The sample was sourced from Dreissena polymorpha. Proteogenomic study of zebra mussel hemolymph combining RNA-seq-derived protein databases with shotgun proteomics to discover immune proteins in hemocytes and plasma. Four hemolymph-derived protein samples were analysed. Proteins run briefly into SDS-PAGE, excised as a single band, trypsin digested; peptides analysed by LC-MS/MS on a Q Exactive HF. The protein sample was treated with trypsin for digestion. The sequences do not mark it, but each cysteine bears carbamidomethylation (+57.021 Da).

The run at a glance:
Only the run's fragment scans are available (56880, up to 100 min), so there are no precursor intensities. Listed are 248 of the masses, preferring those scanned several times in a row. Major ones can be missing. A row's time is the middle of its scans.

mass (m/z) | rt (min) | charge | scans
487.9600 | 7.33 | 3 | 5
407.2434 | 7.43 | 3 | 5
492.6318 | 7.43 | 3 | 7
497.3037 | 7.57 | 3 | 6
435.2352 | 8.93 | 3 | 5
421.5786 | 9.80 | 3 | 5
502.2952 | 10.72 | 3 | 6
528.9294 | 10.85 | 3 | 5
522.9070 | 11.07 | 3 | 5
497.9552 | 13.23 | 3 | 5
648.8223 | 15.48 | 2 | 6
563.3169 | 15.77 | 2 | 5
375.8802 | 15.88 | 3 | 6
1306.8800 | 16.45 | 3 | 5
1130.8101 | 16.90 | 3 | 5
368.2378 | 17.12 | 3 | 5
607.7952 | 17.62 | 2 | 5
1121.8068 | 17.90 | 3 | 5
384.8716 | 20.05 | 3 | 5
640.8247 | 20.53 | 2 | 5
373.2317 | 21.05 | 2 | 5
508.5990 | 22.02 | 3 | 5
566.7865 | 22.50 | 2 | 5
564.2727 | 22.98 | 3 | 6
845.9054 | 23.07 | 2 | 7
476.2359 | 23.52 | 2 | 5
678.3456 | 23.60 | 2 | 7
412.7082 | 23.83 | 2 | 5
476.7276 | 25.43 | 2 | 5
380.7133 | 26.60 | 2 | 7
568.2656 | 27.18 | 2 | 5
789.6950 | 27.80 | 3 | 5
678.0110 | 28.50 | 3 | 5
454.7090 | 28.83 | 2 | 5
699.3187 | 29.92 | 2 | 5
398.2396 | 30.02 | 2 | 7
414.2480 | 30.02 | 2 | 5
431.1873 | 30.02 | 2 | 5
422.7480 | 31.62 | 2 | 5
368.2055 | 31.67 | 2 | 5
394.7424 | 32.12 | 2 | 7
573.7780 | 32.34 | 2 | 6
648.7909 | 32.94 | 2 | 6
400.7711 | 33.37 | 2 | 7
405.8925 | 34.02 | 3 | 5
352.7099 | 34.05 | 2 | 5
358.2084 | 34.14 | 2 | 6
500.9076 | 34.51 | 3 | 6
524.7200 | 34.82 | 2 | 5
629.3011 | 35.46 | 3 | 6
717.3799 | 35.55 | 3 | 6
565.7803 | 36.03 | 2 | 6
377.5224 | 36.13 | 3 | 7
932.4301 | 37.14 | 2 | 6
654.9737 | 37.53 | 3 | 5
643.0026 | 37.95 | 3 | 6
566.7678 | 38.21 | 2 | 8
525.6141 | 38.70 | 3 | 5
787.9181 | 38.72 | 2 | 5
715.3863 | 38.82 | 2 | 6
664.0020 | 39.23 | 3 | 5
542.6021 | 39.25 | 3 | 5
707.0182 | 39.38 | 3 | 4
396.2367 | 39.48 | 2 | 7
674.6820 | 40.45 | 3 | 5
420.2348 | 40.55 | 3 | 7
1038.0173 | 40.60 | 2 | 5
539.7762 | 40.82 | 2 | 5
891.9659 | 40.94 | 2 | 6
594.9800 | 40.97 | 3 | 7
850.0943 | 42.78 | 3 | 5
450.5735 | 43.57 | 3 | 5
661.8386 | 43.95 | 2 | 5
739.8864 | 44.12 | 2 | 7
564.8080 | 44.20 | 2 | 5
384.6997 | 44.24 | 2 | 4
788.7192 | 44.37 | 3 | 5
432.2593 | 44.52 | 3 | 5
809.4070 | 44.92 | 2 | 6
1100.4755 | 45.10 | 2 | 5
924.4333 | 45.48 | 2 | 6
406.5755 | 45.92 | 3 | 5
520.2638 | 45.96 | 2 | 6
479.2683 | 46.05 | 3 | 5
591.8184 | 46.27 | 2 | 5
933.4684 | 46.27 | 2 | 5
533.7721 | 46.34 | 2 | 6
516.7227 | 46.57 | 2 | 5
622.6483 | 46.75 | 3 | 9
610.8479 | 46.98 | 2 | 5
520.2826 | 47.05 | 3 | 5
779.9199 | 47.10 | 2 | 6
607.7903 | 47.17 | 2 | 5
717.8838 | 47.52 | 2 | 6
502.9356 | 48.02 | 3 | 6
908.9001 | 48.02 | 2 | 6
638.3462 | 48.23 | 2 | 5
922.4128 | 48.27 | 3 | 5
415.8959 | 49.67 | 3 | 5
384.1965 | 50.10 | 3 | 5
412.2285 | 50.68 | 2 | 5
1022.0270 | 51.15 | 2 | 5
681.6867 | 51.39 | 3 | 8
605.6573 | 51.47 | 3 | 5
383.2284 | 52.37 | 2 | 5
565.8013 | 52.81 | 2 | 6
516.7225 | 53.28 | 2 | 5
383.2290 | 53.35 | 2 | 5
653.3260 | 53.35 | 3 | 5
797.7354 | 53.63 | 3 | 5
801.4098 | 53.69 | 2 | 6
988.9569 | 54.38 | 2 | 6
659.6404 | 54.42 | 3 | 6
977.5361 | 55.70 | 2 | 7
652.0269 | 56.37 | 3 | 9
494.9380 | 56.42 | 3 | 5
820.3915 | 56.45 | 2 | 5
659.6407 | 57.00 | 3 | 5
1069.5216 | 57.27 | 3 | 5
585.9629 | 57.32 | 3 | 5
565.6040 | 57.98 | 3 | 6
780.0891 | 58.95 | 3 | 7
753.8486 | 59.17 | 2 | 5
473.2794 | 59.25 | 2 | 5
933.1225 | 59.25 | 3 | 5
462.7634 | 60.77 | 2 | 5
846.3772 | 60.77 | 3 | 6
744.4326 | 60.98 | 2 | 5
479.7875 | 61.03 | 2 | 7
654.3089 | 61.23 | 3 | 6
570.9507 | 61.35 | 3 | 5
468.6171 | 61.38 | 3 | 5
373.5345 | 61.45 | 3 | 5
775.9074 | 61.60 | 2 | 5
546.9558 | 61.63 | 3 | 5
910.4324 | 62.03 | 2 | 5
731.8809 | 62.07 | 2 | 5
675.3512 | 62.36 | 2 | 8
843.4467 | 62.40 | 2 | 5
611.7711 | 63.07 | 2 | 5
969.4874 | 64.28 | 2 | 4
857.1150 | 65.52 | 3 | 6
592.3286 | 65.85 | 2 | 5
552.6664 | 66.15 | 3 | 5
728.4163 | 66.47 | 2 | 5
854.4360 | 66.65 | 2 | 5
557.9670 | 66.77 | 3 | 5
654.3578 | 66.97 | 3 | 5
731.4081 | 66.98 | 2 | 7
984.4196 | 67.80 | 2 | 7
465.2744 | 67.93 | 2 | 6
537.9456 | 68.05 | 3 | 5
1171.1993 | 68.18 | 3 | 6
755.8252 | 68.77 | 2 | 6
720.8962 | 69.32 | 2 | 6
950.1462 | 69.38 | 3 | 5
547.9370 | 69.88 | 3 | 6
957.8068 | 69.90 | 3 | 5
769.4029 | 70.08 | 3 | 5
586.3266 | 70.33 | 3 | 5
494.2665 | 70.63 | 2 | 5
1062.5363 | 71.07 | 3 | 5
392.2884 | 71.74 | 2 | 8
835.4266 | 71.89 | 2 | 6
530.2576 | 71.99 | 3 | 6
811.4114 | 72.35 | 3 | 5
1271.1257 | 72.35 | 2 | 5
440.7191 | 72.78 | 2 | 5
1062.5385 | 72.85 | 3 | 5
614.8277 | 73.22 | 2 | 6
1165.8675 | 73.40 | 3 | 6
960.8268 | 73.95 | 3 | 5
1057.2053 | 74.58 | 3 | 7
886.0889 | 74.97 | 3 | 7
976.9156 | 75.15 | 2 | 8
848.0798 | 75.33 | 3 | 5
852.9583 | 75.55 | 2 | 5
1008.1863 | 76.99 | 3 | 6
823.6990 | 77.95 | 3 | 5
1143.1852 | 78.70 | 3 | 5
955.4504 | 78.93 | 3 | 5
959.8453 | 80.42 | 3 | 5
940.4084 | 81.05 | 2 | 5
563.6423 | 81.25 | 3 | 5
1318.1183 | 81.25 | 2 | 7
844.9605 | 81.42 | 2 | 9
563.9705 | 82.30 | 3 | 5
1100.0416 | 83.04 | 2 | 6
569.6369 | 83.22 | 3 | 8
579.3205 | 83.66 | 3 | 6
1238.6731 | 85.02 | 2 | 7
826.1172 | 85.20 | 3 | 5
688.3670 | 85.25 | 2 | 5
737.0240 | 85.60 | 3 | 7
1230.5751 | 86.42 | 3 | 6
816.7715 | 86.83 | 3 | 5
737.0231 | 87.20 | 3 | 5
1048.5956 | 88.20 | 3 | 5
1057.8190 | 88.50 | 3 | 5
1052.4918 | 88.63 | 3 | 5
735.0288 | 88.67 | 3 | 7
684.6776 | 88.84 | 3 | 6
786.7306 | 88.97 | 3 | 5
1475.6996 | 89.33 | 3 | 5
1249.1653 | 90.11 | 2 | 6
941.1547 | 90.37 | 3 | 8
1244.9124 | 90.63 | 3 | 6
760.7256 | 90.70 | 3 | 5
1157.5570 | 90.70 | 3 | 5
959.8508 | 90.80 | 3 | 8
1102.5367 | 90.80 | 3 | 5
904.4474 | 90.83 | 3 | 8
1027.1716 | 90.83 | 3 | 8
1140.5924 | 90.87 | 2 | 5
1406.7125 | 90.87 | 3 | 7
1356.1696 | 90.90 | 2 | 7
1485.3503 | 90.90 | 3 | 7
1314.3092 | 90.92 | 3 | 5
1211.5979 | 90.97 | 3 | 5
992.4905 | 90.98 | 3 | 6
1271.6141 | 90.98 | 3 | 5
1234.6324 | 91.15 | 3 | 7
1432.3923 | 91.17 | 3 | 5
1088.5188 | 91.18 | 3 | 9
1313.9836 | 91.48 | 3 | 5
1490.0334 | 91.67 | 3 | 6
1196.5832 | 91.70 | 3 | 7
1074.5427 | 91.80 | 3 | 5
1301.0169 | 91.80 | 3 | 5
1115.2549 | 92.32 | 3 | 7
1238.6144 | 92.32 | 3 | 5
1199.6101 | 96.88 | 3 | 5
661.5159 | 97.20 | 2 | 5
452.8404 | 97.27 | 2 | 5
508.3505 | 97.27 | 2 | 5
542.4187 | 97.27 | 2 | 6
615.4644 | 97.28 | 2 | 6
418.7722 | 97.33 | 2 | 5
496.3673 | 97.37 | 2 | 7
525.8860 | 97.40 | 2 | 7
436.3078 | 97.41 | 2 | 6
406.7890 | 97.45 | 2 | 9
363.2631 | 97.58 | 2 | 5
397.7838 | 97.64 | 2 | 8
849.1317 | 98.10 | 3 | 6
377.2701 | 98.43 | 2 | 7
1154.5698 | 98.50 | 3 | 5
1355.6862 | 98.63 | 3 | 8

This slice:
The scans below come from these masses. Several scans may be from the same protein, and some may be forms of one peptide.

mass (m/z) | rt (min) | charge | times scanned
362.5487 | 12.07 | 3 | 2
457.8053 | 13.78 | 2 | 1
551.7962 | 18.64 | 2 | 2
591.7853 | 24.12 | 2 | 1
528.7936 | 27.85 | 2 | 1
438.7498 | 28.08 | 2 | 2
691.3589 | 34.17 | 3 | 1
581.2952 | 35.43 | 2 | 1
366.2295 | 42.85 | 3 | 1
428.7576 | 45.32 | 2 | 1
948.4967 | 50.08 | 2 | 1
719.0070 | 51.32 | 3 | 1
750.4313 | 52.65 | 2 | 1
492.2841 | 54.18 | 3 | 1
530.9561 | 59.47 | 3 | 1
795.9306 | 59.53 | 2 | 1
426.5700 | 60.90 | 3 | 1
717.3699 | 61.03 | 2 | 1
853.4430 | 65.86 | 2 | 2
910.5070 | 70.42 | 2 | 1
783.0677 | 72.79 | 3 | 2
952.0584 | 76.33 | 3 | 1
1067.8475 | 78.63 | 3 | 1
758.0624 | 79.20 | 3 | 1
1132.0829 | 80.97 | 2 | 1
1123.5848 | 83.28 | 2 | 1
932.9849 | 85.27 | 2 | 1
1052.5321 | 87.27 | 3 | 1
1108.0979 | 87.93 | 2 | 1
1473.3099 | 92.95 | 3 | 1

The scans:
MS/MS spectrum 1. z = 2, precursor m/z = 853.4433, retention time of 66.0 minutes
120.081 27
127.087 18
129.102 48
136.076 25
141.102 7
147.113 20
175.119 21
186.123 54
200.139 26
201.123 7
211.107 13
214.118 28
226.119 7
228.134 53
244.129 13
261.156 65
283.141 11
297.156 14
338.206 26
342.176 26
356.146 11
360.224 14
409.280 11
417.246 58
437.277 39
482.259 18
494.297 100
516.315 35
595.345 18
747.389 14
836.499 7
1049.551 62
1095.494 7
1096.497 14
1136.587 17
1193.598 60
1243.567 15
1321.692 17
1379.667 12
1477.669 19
Match: VQVTTAEMVGEVVDTK
Assignment confidence: 0.90
Competing matches: n/a
From: Mitochondrial proton/calcium exchanger protein (DPMN_163735, A0A9D4ETU7)
Fragment annotation:
- 129.102: y1-H2O
- 147.113: y1
- 200.139: a2
- 211.107: b2-NH3
- 228.134: b2
- 747.389: y7
- 1379.667: y13

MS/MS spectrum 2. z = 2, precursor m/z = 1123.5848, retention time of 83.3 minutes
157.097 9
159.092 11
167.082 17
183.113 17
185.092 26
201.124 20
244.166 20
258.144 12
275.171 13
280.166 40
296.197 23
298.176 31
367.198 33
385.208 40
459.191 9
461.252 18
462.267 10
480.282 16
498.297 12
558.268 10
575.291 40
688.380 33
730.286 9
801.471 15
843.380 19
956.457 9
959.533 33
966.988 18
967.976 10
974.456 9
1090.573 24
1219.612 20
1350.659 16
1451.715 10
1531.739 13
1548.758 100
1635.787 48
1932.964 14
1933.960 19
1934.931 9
Match: VTLPSLSPTMEMGTIINWQK
Assignment confidence: 0.99
Competing matches: n/a
From: Acetyltransferase component of pyruvate dehydrogenase complex (DPMN_022734, A0A9D4SB08)
Fragment annotation:
- 157.097: int. PS-CO
- 159.092: immonium W
- 167.082: int. PS-H2O
- 183.113: b2-H2O
- 185.092: int. PS
- 201.124: b2
- 258.144: y2-NH3
- 275.171: y2
- 280.166: int. LPS-H2O
- 296.197: b3-H2O
- 298.176: int. LPS
- 385.208: int. PSLS
- 459.191: int. PTME
- 461.252: y3
- 480.282: b5-H2O
- 498.297: b5
- 558.268: y4-NH3
- 575.291: y4
- 688.380: y5
- 801.471: y6
- 959.533: y8
- 966.988: y17^2+
- 1090.573: y9
- 1219.612: y10
- 1350.659: y11
- 1451.715: y12
- 1531.739: y13-NH3
- 1548.758: y13
- 1635.787: y14
- 1932.964: y17
- 1933.960: y17 isotope

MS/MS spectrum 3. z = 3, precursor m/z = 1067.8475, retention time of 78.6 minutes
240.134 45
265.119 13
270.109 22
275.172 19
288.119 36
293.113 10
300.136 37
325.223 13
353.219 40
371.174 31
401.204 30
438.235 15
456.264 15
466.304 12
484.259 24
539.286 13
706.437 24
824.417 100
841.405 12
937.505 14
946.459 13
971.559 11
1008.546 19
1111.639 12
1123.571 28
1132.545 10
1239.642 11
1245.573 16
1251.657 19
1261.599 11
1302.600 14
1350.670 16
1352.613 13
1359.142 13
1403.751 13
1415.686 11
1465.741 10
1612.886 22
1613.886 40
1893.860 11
Match: MPAALLDEYQEETDETLKDALPSTTYAGK picked at isotope +1
Assignment confidence: 0.99
Competing matches: n/a
From: Uncharacterized protein (DPMN_103516, A0A9D4H875)
Fragment annotation:
- 240.134: int. PAA
- 265.119: int. TY
- 275.172: y3
- 293.113: int. EY
- 300.136: b3
- 353.219: int. PAAL
- 371.174: b4
- 438.235: y4
- 456.264: a5
- 466.304: int. PAALL
- 484.259: b5
- 539.286: y5
- 824.417: y8
- 841.405: b8
- 937.505: y9
- 1008.546: y10
- 1123.571: y11
- 1132.545: b10
- 1251.657: y12
- 1261.599: b11
- 1302.600: y23^2+
- 1359.142: y24^2+
- 1415.686: y25^2+

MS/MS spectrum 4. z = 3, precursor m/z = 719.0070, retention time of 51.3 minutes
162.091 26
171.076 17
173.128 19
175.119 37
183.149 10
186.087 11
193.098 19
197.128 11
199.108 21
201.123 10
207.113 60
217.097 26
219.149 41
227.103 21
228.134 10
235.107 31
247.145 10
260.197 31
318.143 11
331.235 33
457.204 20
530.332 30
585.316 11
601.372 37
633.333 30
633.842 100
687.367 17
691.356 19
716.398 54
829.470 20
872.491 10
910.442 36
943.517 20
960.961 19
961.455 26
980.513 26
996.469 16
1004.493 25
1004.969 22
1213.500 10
Match: FSTSNSDRDMANLDAAQALK
Assignment confidence: 0.99
Competing matches: n/a
From: CCHC-type domain-containing protein (DPMN_097485, A0A9D4R4S6)
Fragment annotation:
- 186.087: int. AN
- 207.113: a2
- 217.097: b2-H2O
- 228.134: int. NL
- 235.107: b2
- 260.197: y2
- 318.143: b3-H2O
- 331.235: y3
- 530.332: y5
- 601.372: y6
- 716.398: y7
- 829.470: y8
- 910.442: y17^2+
- 943.517: y9
- 960.961: y18^2+
- 961.455: y18^2+ isotope
- 1004.493: y19^2+
- 1004.969: b19^2+

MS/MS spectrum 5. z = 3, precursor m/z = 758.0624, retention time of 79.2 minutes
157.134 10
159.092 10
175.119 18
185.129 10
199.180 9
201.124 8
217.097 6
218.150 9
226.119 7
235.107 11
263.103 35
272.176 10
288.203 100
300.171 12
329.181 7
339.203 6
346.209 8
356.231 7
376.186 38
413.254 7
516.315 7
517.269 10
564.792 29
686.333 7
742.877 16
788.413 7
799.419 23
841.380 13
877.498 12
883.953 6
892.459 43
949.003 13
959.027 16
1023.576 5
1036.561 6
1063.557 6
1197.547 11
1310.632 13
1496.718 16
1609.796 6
Match: FDLLWLIQDKPDRDNDLR
Assignment confidence: 0.99
Competing matches: n/a
From: DNA replication licensing factor MCM7 (MCM7, A0A9D4FU75)
Fragment annotation:
- 159.092: immonium W
- 175.119: y1
- 235.107: a2
- 263.103: b2
- 272.176: int. LW-CO
- 288.203: y2
- 300.171: int. LW
- 376.186: b3
- 413.254: int. LLW
- 517.269: y4
- 564.792: y9^2+
- 686.333: y11^2+
- 742.877: y12^2+
- 799.419: y13^2+
- 883.953: y14-NH3^2+
- 892.459: y14^2+
- 949.003: y15^2+

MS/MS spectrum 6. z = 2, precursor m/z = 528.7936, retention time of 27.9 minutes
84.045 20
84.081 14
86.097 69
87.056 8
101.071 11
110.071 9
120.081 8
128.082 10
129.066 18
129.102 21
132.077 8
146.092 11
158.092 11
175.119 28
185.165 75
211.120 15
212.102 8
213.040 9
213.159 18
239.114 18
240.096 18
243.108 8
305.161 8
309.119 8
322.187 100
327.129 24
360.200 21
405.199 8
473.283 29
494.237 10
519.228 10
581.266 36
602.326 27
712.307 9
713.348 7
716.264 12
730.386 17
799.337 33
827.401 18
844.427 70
Match: VINQELANR
Assignment confidence: 0.99
Competing matches: n/a
From: Mitochondrial proton/calcium exchanger protein (DPMN_163735, A0A9D4ETU7)
Fragment annotation:
- 84.045: immonium E-H2O
- 86.097: immonium L/I
- 87.056: immonium N
- 101.071: immonium Q
- 158.092: y1-NH3
- 175.119: y1
- 185.165: a2
- 213.159: b2
- 243.108: int. NQ
- 360.200: y3
- 473.283: y4
- 602.326: y5
- 730.386: y6
- 827.401: y7-NH3
- 844.427: y7

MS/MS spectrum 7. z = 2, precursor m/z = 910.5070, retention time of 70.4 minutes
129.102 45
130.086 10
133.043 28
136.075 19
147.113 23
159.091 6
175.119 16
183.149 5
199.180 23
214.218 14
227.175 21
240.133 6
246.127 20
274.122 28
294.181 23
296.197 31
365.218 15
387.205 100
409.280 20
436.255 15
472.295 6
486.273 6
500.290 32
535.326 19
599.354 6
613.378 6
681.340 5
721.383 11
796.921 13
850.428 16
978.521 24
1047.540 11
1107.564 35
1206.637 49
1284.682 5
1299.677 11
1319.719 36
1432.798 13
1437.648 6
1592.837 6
Match: LLCIIVEKEADVAAFK picked at isotope +1
Assignment confidence: 0.99
Competing matches: n/a
From: Acetyltransferase component of pyruvate dehydrogenase complex (DPMN_022734, A0A9D4SB08)
Fragment annotation:
- 129.102: y1-H2O
- 130.086: y1-NH3
- 133.043: immonium C(cam)
- 147.113: y1
- 199.180: a2
- 227.175: b2
- 246.127: int. LC-CO
- 274.122: int. LC
- 294.181: y2
- 365.218: y3
- 387.205: b3
- 436.255: y4
- 472.295: a4
- 486.273: int. CIIV
- 500.290: b4
- 535.326: y5
- 613.378: b5
- 721.383: y7
- 796.921: y14^2+
- 850.428: y8
- 978.521: y9
- 1107.564: y10
- 1206.637: y11
- 1284.682: b11
- 1319.719: y12
- 1432.798: y13
- 1592.837: y14

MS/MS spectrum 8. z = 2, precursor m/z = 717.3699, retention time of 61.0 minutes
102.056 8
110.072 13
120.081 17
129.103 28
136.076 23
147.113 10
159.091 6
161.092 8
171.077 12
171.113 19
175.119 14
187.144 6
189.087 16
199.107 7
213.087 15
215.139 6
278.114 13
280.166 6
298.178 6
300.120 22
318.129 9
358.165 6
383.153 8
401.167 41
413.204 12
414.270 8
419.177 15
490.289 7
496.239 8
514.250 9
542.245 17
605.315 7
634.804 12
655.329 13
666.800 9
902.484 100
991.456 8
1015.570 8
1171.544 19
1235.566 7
Match: TSETIPSIDEITK
Assignment confidence: 0.99
Competing matches: n/a
From: Mitochondrial proton/calcium exchanger protein (DPMN_163735, A0A9D4ETU7)
Fragment annotation:
- 102.056: immonium E
- 129.103: y1-H2O
- 147.113: y1
- 161.092: a2
- 171.077: b2-H2O
- 187.144: int. TI-CO
- 189.087: b2
- 215.139: int. TI
- 280.166: int. IPS-H2O
- 298.178: int. IPS
- 300.120: b3-H2O
- 318.129: b3
- 401.167: b4-H2O
- 413.204: int. PSID
- 419.177: b4
- 490.289: y4
- 514.250: b5-H2O
- 542.245: int. PSIDE
- 605.315: y5
- 655.329: int. PSIDEI
- 902.484: y8
- 1015.570: y9

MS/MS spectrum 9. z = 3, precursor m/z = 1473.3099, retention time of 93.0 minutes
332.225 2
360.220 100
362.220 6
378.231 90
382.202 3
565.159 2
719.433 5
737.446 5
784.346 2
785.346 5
Match: none found

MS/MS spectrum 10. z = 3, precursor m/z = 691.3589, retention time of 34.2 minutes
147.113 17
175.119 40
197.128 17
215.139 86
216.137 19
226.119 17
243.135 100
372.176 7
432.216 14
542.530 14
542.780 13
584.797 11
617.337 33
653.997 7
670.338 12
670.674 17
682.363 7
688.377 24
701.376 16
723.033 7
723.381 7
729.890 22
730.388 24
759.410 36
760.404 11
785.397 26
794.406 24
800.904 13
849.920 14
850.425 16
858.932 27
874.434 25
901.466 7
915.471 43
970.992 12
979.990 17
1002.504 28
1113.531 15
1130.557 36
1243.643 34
Match: IELEESKLQQDAAGKQER
Assignment confidence: 0.99
Competing matches: n/a
From: Mitochondrial proton/calcium exchanger protein (DPMN_163735, A0A9D4ETU7)
Fragment annotation:
- 175.119: y1
- 215.139: a2
- 243.135: b2
- 372.176: int. ELE
- 432.216: y3
- 617.337: y5
- 688.377: y6
- 729.890: y13^2+
- 730.388: y13^2+ isotope
- 759.410: y7
- 785.397: y14-H2O^2+
- 794.406: y14^2+
- 849.920: y15-H2O^2+
- 850.425: y15-NH3^2+
- 858.932: y15^2+
- 874.434: y8
- 915.471: y16^2+
- 970.992: y17-H2O^2+
- 979.990: y17^2+
- 1002.504: y9
- 1113.531: y10-NH3
- 1130.557: y10
- 1243.643: y11

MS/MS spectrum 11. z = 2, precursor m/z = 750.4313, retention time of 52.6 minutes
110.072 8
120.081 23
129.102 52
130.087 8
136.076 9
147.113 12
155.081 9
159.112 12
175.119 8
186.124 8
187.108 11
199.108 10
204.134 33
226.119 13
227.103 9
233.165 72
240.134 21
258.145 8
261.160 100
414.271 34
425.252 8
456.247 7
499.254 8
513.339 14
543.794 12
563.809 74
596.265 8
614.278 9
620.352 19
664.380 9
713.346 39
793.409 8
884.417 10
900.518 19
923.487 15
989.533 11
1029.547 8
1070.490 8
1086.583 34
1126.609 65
Match: IFLPEGSKDVPIGK
Assignment confidence: 0.90
Competing matches: n/a
From: Acetyltransferase component of pyruvate dehydrogenase complex (DPMN_022734, A0A9D4SB08)
Fragment annotation:
- 120.081: immonium F
- 129.102: y1-H2O
- 130.087: y1-NH3
- 147.113: y1
- 186.124: y2-H2O
- 187.108: y2-NH3
- 199.108: int. PE-CO
- 204.134: y2
- 227.103: int. PE
- 233.165: a2
- 261.160: b2
- 414.271: y4
- 499.254: int. PEGSK
- 513.339: y5
- 543.794: b10^2+
- 563.809: y11^2+
- 614.278: int. PEGSKD
- 620.352: y12^2+
- 900.518: y9
- 1086.583: b10
- 1126.609: y11

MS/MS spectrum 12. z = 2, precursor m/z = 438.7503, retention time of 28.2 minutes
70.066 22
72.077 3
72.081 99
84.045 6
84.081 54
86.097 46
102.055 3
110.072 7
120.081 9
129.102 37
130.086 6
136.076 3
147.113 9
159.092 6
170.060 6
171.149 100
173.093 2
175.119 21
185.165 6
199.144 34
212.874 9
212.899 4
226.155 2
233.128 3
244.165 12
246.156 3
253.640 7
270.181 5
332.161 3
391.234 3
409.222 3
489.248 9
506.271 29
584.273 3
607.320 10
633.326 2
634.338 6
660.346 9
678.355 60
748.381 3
Match: VVATPYAR
Assignment confidence: 0.99
Competing matches: n/a
From: Acetyltransferase component of pyruvate dehydrogenase complex (DPMN_022734, A0A9D4SB08)
Fragment annotation:
- 70.066: immonium P
- 72.081: immonium V
- 136.076: immonium Y
- 171.149: a2
- 173.093: int. AT
- 175.119: y1
- 199.144: b2
- 246.156: y2
- 253.640: y4^2+
- 270.181: b3
- 332.161: int. PYA
- 409.222: y3
- 489.248: y4-NH3
- 506.271: y4
- 607.320: y5
- 660.346: y6-H2O
- 678.355: y6

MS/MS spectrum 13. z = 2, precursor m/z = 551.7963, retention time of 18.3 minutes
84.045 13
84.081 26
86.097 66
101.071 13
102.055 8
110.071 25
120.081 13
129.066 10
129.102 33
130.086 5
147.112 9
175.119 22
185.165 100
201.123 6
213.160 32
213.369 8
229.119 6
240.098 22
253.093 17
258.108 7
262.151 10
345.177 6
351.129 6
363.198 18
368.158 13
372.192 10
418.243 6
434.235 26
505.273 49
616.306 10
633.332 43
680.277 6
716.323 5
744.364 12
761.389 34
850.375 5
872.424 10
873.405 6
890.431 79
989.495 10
Match: LVEQQAATSR
Assignment confidence: 0.99
Competing matches: n/a
From: Mitochondrial proton/calcium exchanger protein (DPMN_163735, A0A9D4ETU7)
Fragment annotation:
- 84.045: immonium E-H2O
- 86.097: immonium L/I
- 101.071: immonium Q
- 102.055: immonium E
- 175.119: y1
- 185.165: a2
- 201.123: int. VE-CO
- 213.160: b2
- 229.119: int. VE
- 240.098: int. EQ-H2O
- 258.108: int. EQ
- 262.151: y2
- 363.198: y3
- 372.192: y7-H2O^2+
- 434.235: y4
- 505.273: y5
- 616.306: y6-NH3
- 633.332: y6
- 744.364: y7-NH3
- 761.389: y7
- 872.424: y8-H2O
- 873.405: y8-NH3
- 890.431: y8
- 989.495: y9

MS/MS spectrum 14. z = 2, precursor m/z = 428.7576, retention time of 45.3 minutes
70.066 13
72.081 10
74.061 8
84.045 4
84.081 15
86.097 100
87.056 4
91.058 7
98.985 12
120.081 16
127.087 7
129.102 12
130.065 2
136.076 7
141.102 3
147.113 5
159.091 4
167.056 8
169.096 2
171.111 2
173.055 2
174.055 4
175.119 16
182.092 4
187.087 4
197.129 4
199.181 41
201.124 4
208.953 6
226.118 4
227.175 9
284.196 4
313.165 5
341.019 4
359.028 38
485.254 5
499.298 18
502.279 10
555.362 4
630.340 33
Match: LIGAPVMR
Assignment confidence: 0.75
Competing matches: n/a
From: Uncharacterized protein (DPMN_103516, A0A9D4H875), if the peptide is right
Fragment annotation:
- 70.066: immonium P
- 72.081: immonium V
- 86.097: immonium L/I
- 141.102: int. AP-CO
- 169.096: int. AP
- 171.111: int. IG
- 175.119: y1
- 197.129: int. PV
- 199.181: a2
- 226.118: int. GAP
- 227.175: b2
- 284.196: b3
- 485.254: y4-NH3
- 502.279: y4
- 630.340: y6

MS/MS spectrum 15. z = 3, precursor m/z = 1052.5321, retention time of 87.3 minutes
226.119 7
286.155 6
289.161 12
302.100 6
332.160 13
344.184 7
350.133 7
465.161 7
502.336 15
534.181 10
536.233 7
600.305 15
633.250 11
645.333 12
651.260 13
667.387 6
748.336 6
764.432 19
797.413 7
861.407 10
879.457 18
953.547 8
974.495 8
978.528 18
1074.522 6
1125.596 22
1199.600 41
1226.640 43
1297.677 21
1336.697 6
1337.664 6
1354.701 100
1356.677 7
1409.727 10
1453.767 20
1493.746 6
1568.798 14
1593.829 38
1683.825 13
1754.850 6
Match: VWADEFVNLTGETVPSPLPQLTDLQDNR picked at isotope +1
Assignment confidence: 0.90
Competing matches: n/a
From: CCHC-type domain-containing protein (DPMN_097485, A0A9D4R4S6)
Fragment annotation:
- 286.155: b2
- 289.161: y2
- 600.305: y10^2+
- 645.333: y5
- 748.336: b6
- 797.413: y14^2+
- 861.407: y7
- 974.495: y8
- 1074.522: b9
- 1199.600: y10
- 1409.727: y12
- 1593.829: y14

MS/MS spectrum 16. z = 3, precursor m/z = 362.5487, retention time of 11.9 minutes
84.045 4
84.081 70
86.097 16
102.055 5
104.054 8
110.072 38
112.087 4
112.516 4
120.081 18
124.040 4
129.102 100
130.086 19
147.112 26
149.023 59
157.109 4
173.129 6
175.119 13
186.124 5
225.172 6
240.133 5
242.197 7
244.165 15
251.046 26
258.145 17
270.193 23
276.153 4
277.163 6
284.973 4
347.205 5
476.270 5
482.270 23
Match: RLPDKTVEK
Assignment confidence: 0.95
Competing matches: n/a
From: Mitochondrial proton/calcium exchanger protein (DPMN_163735, A0A9D4ETU7)
Fragment annotation:
- 84.045: immonium E-H2O
- 84.081: immonium K-NH3
- 86.097: immonium L/I
- 102.055: immonium E
- 112.087: immonium R-NH3
- 129.102: y1-H2O
- 130.086: y1-NH3
- 147.112: y1
- 175.119: b3-H2O^2+
- 242.197: a2
- 258.145: y2-H2O
- 270.193: b2
- 276.153: y2
- 347.205: b6-H2O^2+
- 476.270: y4
- 482.270: b4

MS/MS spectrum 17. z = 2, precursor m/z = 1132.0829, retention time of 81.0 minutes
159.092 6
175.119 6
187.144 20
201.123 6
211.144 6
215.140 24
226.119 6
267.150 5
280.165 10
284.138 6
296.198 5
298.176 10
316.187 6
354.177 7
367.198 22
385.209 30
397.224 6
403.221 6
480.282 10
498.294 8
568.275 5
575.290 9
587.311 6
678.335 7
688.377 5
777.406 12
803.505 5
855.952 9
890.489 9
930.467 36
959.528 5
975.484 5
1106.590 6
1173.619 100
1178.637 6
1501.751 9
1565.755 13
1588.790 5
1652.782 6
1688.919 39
Match: VTLPSLSPTM(ox)EMGTIINWQK picked at isotope +1
Assignment confidence: 0.45
Competing matches: VTLPSLSPTMEM(ox)GTIINWQK picked at isotope +1 (0.40)
From: Acetyltransferase component of pyruvate dehydrogenase complex (DPMN_022734, A0A9D4SB08)
Fragment annotation (top candidate):
- 159.092: immonium W
- 201.123: b2
- 296.198: b3-H2O
- 480.282: b5-H2O
- 498.294: b5
- 575.290: y4
- 688.377: y5
- 959.528: y8

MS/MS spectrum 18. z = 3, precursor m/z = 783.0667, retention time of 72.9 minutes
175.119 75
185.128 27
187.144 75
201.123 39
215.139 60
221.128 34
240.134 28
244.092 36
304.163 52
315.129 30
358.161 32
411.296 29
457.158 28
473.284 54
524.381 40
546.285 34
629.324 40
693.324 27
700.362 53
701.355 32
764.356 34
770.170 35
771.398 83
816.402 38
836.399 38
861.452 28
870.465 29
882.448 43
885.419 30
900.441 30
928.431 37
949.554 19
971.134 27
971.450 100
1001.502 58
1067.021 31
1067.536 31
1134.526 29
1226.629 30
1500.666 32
Match: TLAAEQGVDLNLVTGTGPDGQIR with a sodium ion in place of a proton (+21.982 Da); the site is not settled
Assignment confidence: 0.40
Competing matches: n/a
From: Acetyltransferase component of pyruvate dehydrogenase complex (DPMN_022734, A0A9D4SB08), if the peptide is right
Fragment annotation:
- 175.119: y1
- 187.144: a2
- 215.139: b2
- 315.129: int. EQG
- 473.284: y4
- 882.448: y9-H2O
- 1001.502: y10
- 1067.021: y21^2+

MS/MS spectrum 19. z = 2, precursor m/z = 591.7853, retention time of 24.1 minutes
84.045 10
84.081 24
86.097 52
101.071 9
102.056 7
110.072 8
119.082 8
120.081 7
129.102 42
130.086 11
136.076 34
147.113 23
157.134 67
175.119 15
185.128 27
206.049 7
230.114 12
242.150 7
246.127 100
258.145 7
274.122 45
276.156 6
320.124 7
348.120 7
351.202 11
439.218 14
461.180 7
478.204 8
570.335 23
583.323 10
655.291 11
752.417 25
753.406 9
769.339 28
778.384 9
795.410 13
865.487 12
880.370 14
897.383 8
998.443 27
Match: ALTQNTDYEK
Assignment confidence: 0.99
Competing matches: n/a
From: Mitochondrial proton/calcium exchanger protein (DPMN_163735, A0A9D4ETU7)
Fragment annotation:
- 84.045: immonium E-H2O
- 84.081: immonium K-NH3
- 86.097: immonium L/I
- 101.071: immonium Q
- 102.056: immonium E
- 129.102: y1-H2O
- 130.086: y1-NH3
- 136.076: immonium Y
- 147.113: y1
- 157.134: a2
- 185.128: b2
- 230.114: int. TQ
- 258.145: y2-H2O
- 276.156: y2
- 439.218: y3
- 655.291: y5
- 769.339: y6
- 880.370: y7-NH3
- 897.383: y7
- 998.443: y8

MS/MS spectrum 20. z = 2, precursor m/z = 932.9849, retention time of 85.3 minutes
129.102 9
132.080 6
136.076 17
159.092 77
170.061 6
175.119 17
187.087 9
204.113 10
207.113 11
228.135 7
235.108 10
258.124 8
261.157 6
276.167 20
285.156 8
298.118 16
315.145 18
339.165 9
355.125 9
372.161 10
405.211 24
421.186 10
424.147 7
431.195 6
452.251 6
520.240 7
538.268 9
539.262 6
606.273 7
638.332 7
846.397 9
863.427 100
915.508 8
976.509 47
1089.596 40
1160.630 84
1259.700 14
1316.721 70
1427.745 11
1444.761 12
Match: YAWQGVALLPFVDETR
Assignment confidence: 0.99
Competing matches: n/a
From: CCHC-type domain-containing protein (DPMN_097485, A0A9D4R4S6)
Fragment annotation:
- 136.076: immonium Y
- 159.092: immonium W
- 175.119: y1
- 207.113: a2
- 228.135: int. GVA
- 235.108: b2
- 258.124: int. AW
- 276.167: y2
- 285.156: int. QGV
- 315.145: int. WQ
- 405.211: y3
- 421.186: b3
- 520.240: y4
- 606.273: b5
- 846.397: y7-NH3
- 863.427: y7
- 976.509: y8
- 1089.596: y9
- 1160.630: y10
- 1259.700: y11
- 1316.721: y12
- 1427.745: y13-NH3

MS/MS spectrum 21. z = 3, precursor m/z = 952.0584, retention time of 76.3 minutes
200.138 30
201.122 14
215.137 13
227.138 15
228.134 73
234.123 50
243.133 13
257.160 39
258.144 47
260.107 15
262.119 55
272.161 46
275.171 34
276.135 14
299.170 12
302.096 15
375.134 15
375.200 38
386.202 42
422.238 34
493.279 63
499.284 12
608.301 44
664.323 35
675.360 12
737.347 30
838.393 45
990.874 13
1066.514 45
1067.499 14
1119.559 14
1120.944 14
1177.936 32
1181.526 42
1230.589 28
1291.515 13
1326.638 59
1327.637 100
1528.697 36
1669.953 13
Match: no confident match

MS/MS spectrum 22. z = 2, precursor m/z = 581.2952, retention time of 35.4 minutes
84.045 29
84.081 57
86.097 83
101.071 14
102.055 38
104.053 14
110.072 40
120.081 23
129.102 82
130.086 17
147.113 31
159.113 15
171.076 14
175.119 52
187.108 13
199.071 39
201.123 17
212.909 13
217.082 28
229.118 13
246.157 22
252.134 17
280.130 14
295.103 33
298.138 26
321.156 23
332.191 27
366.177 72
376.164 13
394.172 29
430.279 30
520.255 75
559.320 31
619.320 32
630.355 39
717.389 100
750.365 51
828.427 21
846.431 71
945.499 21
Match: ESVESAEAIAR
Assignment confidence: 0.90
Competing matches: n/a
From: CCHC-type domain-containing protein (DPMN_097485, A0A9D4R4S6)
Fragment annotation:
- 84.045: immonium E-H2O
- 86.097: immonium L/I
- 102.055: a1
- 159.113: int. SV-CO
- 175.119: y1
- 187.108: int. SV
- 199.071: b2-H2O
- 201.123: int. VE-CO
- 217.082: b2
- 229.118: int. VE
- 246.157: y2
- 298.138: b3-H2O
- 430.279: y4
- 559.320: y5
- 630.355: y6
- 717.389: y7
- 828.427: y8-H2O
- 846.431: y8
- 945.499: y9

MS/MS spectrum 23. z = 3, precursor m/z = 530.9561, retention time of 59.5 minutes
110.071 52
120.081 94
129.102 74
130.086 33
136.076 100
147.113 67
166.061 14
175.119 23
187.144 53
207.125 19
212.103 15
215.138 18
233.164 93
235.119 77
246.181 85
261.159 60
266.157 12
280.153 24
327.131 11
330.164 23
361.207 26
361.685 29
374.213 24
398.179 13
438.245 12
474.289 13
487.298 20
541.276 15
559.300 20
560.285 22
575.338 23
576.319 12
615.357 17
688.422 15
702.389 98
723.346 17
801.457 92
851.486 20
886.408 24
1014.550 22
Match: QTIPHYYLTIDVK
Assignment confidence: 0.99
Competing matches: n/a
From: Acetyltransferase component of pyruvate dehydrogenase complex (DPMN_022734, A0A9D4SB08)
Fragment annotation:
- 110.071: immonium H
- 129.102: y1-H2O
- 130.086: y1-NH3
- 136.076: immonium Y
- 147.113: y1
- 187.144: int. TI-CO
- 207.125: int. PH-CO
- 212.103: b2-H2O
- 215.138: int. TI
- 235.119: int. PH
- 246.181: y2
- 280.153: b5-H2O^2+
- 327.131: int. YY
- 330.164: int. TID
- 361.207: y3
- 361.685: b6-H2O^2+
- 398.179: int. PHY
- 474.289: y4
- 559.300: b5-H2O
- 560.285: b5-NH3
- 575.338: y5
- 688.422: y6
- 723.346: b6-NH3
- 851.486: y7
- 886.408: b7-NH3
- 1014.550: y8
Probably co-isolated: FLVSQLAAGR (2+), giving y1 175.119, b2 261.159, y4 374.213, y5 487.298, y6 615.357, y7 702.389, y8 801.457

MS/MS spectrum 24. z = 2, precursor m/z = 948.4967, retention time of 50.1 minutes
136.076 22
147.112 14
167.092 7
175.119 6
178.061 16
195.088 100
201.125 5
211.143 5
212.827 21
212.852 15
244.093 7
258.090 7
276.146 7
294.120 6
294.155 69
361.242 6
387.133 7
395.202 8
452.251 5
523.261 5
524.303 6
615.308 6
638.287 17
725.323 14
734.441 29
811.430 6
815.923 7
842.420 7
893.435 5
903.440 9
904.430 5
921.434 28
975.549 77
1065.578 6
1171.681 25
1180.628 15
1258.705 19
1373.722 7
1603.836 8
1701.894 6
Match: GHVTQDSPVPGSPLYTIK
Assignment confidence: 0.99
Competing matches: n/a
From: Uncharacterized protein (DPMN_062785, A0A9D4HKH0)
Fragment annotation:
- 136.076: immonium Y
- 147.112: y1
- 167.092: a2
- 195.088: b2
- 211.143: int. PL
- 244.093: int. QD
- 276.146: b3-H2O
- 294.155: b3
- 361.242: y3
- 395.202: b4
- 452.251: int. PGSPL
- 523.261: b5
- 524.303: y4
- 615.308: int. PGSPLY
- 638.287: b6
- 725.323: b7
- 734.441: y6
- 903.440: b9-H2O
- 921.434: b9
- 975.549: y9
- 1171.681: y11
- 1258.705: y12
- 1373.722: y13
- 1701.894: y16

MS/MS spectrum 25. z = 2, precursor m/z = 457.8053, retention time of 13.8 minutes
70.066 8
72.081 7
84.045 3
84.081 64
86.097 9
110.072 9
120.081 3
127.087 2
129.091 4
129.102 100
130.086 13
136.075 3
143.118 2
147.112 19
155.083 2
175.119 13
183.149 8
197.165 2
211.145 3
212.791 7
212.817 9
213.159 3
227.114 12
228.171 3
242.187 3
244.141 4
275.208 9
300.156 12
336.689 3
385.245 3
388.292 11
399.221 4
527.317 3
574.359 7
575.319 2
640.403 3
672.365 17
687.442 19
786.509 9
Match: KVIADIKK
Assignment confidence: 0.99
Competing matches: n/a
From: Charged multivesicular body protein 2a (DPMN_034033, A0A9D4RLJ9)
Fragment annotation:
- 72.081: immonium V
- 84.081: immonium K-NH3
- 86.097: immonium L/I
- 129.102: y1-H2O
- 130.086: y1-NH3
- 147.112: y1
- 211.145: b2-NH3
- 228.171: b2
- 275.208: y2
- 300.156: int. IAD
- 385.245: y7-NH3^2+
- 388.292: y3
- 399.221: int. VIAD
- 527.317: b5
- 574.359: y5
- 640.403: b6
- 687.442: y6
- 786.509: y7

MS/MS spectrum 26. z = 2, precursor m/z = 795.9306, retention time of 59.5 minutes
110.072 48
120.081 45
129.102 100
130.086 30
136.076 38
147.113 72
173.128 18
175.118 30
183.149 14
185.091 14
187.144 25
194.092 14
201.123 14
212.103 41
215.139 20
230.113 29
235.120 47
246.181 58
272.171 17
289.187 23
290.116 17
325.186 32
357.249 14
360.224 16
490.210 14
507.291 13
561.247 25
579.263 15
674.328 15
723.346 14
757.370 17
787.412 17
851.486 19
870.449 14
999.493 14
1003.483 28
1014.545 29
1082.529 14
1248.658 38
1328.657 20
Same neutral mass as scan 23, in a different charge state and at about the same time. Shared peaks include that scan's y1, y2, y7 and y8.
Match: QTIPHYYLTIDVK
Assignment confidence: 0.99
Competing matches: n/a
From: Acetyltransferase component of pyruvate dehydrogenase complex (DPMN_022734, A0A9D4SB08)
Fragment annotation:
- 110.072: immonium H
- 129.102: y1-H2O
- 130.086: y1-NH3
- 136.076: immonium Y
- 147.113: y1
- 187.144: int. TI-CO
- 212.103: b2-H2O
- 215.139: int. TI
- 230.113: b2
- 235.120: int. PH
- 246.181: y2
- 325.186: b3-H2O
- 561.247: int. PHYY
- 674.328: int. PHYYL
- 723.346: b6-NH3
- 787.412: p-NH3^2+
- 851.486: y7
- 999.493: b8-NH3
- 1014.545: y8
- 1248.658: y10
- 1328.657: b11-NH3

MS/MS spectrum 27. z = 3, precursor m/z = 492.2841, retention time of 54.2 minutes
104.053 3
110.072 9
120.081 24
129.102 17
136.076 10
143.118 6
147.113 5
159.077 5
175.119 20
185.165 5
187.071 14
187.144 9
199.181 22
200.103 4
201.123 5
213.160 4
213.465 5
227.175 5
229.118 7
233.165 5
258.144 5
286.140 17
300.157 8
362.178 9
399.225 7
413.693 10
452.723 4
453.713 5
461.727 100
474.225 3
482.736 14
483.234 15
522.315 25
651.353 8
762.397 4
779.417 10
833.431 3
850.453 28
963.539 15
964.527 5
Match: ILDAVIAQEPIHR
Assignment confidence: 0.99
Competing matches: n/a
From: Uncharacterized protein (DPMN_062785, A0A9D4HKH0)
Fragment annotation:
- 110.072: immonium H
- 175.119: y1
- 199.181: a2
- 227.175: b2
- 286.140: int. DAV
- 300.157: int. LDA
- 399.225: int. LDAV
- 522.315: y4
- 651.353: y5
- 762.397: y6-NH3
- 779.417: y6
- 833.431: y7-NH3
- 850.453: y7
- 963.539: y8

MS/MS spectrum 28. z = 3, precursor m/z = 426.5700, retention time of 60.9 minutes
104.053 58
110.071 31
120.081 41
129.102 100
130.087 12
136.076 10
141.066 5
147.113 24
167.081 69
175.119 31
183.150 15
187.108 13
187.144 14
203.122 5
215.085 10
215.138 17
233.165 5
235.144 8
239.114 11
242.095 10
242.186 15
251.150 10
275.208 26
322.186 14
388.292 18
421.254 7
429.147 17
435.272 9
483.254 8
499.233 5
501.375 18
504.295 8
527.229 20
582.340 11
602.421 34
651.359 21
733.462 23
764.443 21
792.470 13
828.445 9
Match: QMADVMTLLKK
Assignment confidence: 0.99
Competing matches: n/a
From: Mitochondrial proton/calcium exchanger protein (DPMN_163735, A0A9D4ETU7)
Fragment annotation:
- 104.053: immonium M
- 129.102: y1-H2O
- 130.087: y1-NH3
- 147.113: y1
- 242.095: b2-H2O
- 275.208: y2
- 388.292: y3
- 429.147: b4-NH3
- 501.375: y4
- 527.229: b5-H2O
- 602.421: y5
- 733.462: y6

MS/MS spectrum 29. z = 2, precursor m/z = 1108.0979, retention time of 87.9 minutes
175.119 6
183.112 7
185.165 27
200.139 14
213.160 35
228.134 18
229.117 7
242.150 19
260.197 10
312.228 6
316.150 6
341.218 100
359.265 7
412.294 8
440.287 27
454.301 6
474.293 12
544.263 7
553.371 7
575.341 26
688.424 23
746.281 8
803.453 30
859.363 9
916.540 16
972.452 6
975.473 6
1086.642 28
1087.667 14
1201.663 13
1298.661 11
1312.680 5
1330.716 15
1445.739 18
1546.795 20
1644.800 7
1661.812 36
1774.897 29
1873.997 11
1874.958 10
Match: VLQVLDTDEDGLIDITDVLK picked at isotope +1
Assignment confidence: 0.99
Competing matches: n/a
From: Mitochondrial proton/calcium exchanger protein (DPMN_163735, A0A9D4ETU7)
Fragment annotation:
- 185.165: a2
- 200.139: int. QV-CO
- 213.160: b2
- 228.134: int. QV
- 229.117: int. LD
- 242.150: int. LQ
- 260.197: y2
- 316.150: int. TDV
- 341.218: b3
- 359.265: y3
- 412.294: a4
- 440.287: b4
- 454.301: int. LQVL
- 474.293: y4
- 553.371: b5
- 575.341: y5
- 688.424: y6
- 803.453: y7
- 916.540: y8
- 1086.642: y10
- 1201.663: y11
- 1330.716: y12
- 1445.739: y13
- 1546.795: y14
- 1644.800: y15-NH3
- 1661.812: y15
- 1774.897: y16

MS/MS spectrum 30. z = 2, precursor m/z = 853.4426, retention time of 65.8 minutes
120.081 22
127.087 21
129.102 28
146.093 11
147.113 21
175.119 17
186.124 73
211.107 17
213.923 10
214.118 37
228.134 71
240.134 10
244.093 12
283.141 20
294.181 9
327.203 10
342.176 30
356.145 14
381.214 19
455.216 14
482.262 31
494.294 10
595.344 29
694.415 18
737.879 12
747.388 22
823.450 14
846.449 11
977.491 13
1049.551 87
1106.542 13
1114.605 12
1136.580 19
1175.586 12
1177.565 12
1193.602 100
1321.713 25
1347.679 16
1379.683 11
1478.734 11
The same precursor as scan 1 and at about the same time. Shared peaks include scan 1's b2, y1, y7 and y13.
Match: VQVTTAEMVGEVVDTK
Assignment confidence: 0.90
Competing matches: n/a
From: Mitochondrial proton/calcium exchanger protein (DPMN_163735, A0A9D4ETU7)
Fragment annotation:
- 129.102: y1-H2O
- 147.113: y1
- 211.107: b2-NH3
- 228.134: b2
- 327.203: b3
- 747.388: y7
- 846.449: y8
- 977.491: y9
- 1106.542: y10
- 1177.565: y11
- 1379.683: y13
- 1478.734: y14

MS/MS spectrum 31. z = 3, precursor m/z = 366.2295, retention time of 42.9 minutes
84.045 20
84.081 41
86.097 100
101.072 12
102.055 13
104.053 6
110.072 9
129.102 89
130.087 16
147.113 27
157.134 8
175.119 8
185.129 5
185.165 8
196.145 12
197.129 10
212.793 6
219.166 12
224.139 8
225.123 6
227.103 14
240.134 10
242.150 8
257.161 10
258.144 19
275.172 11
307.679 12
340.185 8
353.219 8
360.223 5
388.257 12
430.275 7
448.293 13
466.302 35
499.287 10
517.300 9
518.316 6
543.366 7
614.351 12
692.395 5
Match: QLKLPEIQK
Assignment confidence: 0.99
Competing matches: n/a
From: Charged multivesicular body protein 2a (DPMN_034033, A0A9D4RLJ9)
Fragment annotation:
- 84.045: immonium E-H2O
- 84.081: immonium K-NH3
- 86.097: immonium L/I
- 101.072: a1
- 102.055: immonium E
- 129.102: y1-H2O
- 130.087: y1-NH3
- 147.113: y1
- 224.139: b2-H2O
- 225.123: b2-NH3
- 227.103: int. PE
- 242.150: b2
- 257.161: y2-H2O
- 258.144: y2-NH3
- 275.172: y2
- 307.679: y5^2+
- 340.185: int. LPE
- 353.219: b3-NH3
- 360.223: p-H2O^3+
- 388.257: y3
- 466.302: b4-NH3
- 499.287: y4-H2O
- 517.300: y4
- 614.351: y5
- 692.395: b6-NH3

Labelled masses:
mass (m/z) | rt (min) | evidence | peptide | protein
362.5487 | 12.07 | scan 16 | RLPDKTVEK | Mitochondrial proton/calcium exchanger protein (A0A9D4ETU7)
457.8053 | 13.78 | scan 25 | KVIADIKK | Charged multivesicular body protein 2a (A0A9D4RLJ9)
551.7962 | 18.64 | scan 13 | LVEQQAATSR | Mitochondrial proton/calcium exchanger protein (A0A9D4ETU7)
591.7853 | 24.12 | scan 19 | ALTQNTDYEK | Mitochondrial proton/calcium exchanger protein (A0A9D4ETU7)
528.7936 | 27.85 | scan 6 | VINQELANR | Mitochondrial proton/calcium exchanger protein (A0A9D4ETU7)
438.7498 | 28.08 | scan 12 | VVATPYAR | Acetyltransferase component of pyruvate dehydrogenase complex (A0A9D4SB08)
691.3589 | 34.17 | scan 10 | IELEESKLQQDAAGKQER | Mitochondrial proton/calcium exchanger protein (A0A9D4ETU7)
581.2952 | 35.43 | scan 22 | ESVESAEAIAR | CCHC-type domain-containing protein (A0A9D4R4S6)
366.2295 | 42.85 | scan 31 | QLKLPEIQK | Charged multivesicular body protein 2a (A0A9D4RLJ9)
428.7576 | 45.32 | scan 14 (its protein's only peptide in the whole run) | LIGAPVMR (uncertain) | Uncharacterized protein (A0A9D4H875), if the peptide is right (rests on one peptide)
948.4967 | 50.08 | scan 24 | GHVTQDSPVPGSPLYTIK | Uncharacterized protein (A0A9D4HKH0)
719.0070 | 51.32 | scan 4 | FSTSNSDRDMANLDAAQALK | CCHC-type domain-containing protein (A0A9D4R4S6)
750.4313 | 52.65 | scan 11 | IFLPEGSKDVPIGK | Acetyltransferase component of pyruvate dehydrogenase complex (A0A9D4SB08)
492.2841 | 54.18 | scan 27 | ILDAVIAQEPIHR | Uncharacterized protein (A0A9D4HKH0)
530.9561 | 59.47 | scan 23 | QTIPHYYLTIDVK | Acetyltransferase component of pyruvate dehydrogenase complex (A0A9D4SB08)
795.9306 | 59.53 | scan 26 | QTIPHYYLTIDVK | Acetyltransferase component of pyruvate dehydrogenase complex (A0A9D4SB08)
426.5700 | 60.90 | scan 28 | QMADVMTLLKK | Mitochondrial proton/calcium exchanger protein (A0A9D4ETU7)
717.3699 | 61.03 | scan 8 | TSETIPSIDEITK | Mitochondrial proton/calcium exchanger protein (A0A9D4ETU7)
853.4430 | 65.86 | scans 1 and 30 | VQVTTAEMVGEVVDTK | Mitochondrial proton/calcium exchanger protein (A0A9D4ETU7)
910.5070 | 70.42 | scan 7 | LLCIIVEKEADVAAFK picked at isotope +1 | Acetyltransferase component of pyruvate dehydrogenase complex (A0A9D4SB08)
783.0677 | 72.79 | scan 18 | TLAAEQGVDLNLVTGTGPDGQIR with a sodium ion in place of a proton (+21.982 Da) (unlocalised) (only a guess) | Acetyltransferase component of pyruvate dehydrogenase complex (A0A9D4SB08), if the peptide is right
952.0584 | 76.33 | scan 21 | unlabelled | -
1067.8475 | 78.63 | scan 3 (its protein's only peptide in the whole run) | MPAALLDEYQEETDETLKDALPSTTYAGK picked at isotope +1 | Uncharacterized protein (A0A9D4H875) (rests on one peptide)
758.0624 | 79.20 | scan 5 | FDLLWLIQDKPDRDNDLR | MCM7
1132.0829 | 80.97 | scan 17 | VTLPSLSPTM(ox)EMGTIINWQK picked at isotope +1 (site uncertain) | Acetyltransferase component of pyruvate dehydrogenase complex (A0A9D4SB08)
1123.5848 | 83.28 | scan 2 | VTLPSLSPTMEMGTIINWQK | Acetyltransferase component of pyruvate dehydrogenase complex (A0A9D4SB08)
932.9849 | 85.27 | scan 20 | YAWQGVALLPFVDETR | CCHC-type domain-containing protein (A0A9D4R4S6)
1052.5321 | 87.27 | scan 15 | VWADEFVNLTGETVPSPLPQLTDLQDNR picked at isotope +1 | CCHC-type domain-containing protein (A0A9D4R4S6)
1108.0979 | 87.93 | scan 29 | VLQVLDTDEDGLIDITDVLK picked at isotope +1 | Mitochondrial proton/calcium exchanger protein (A0A9D4ETU7)
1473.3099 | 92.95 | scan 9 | unlabelled | -

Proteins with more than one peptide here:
- Scans 1, 6, 8, 10, 13, 16, 19, 28, 29 and 30: 9 peptides of Mitochondrial proton/calcium exchanger protein (DPMN_163735, A0A9D4ETU7). These scans cover residues 335-347, 482-506, 577-595, 682-691, 731-748, 784-803 and 819-829 of its 865 residues.
- Scans 2, 7, 11, 12, 17, 23 and 26: 5 peptides of Acetyltransferase component of pyruvate dehydrogenase complex (DPMN_022734, A0A9D4SB08). These scans cover residues 73-92, 127-156, 221-228 and 306-318 of its 548 residues. Scan 18 may belong here too.
- Scans 4, 15, 20 and 22: 4 peptides of CCHC-type domain-containing protein (DPMN_097485, A0A9D4R4S6). These scans cover residues 124-134, 483-502, 665-680 and 747-774 of its 865 residues.
- Scans 24 and 27: 2 peptides of Uncharacterized protein (DPMN_062785, A0A9D4HKH0). These scans cover residues 139-151 and 203-220 of its 320 residues.
- Scans 25 and 31: 2 peptides of Charged multivesicular body protein 2a (DPMN_034033, A0A9D4RLJ9). These scans cover residues 44-51 and 118-126 of its 279 residues.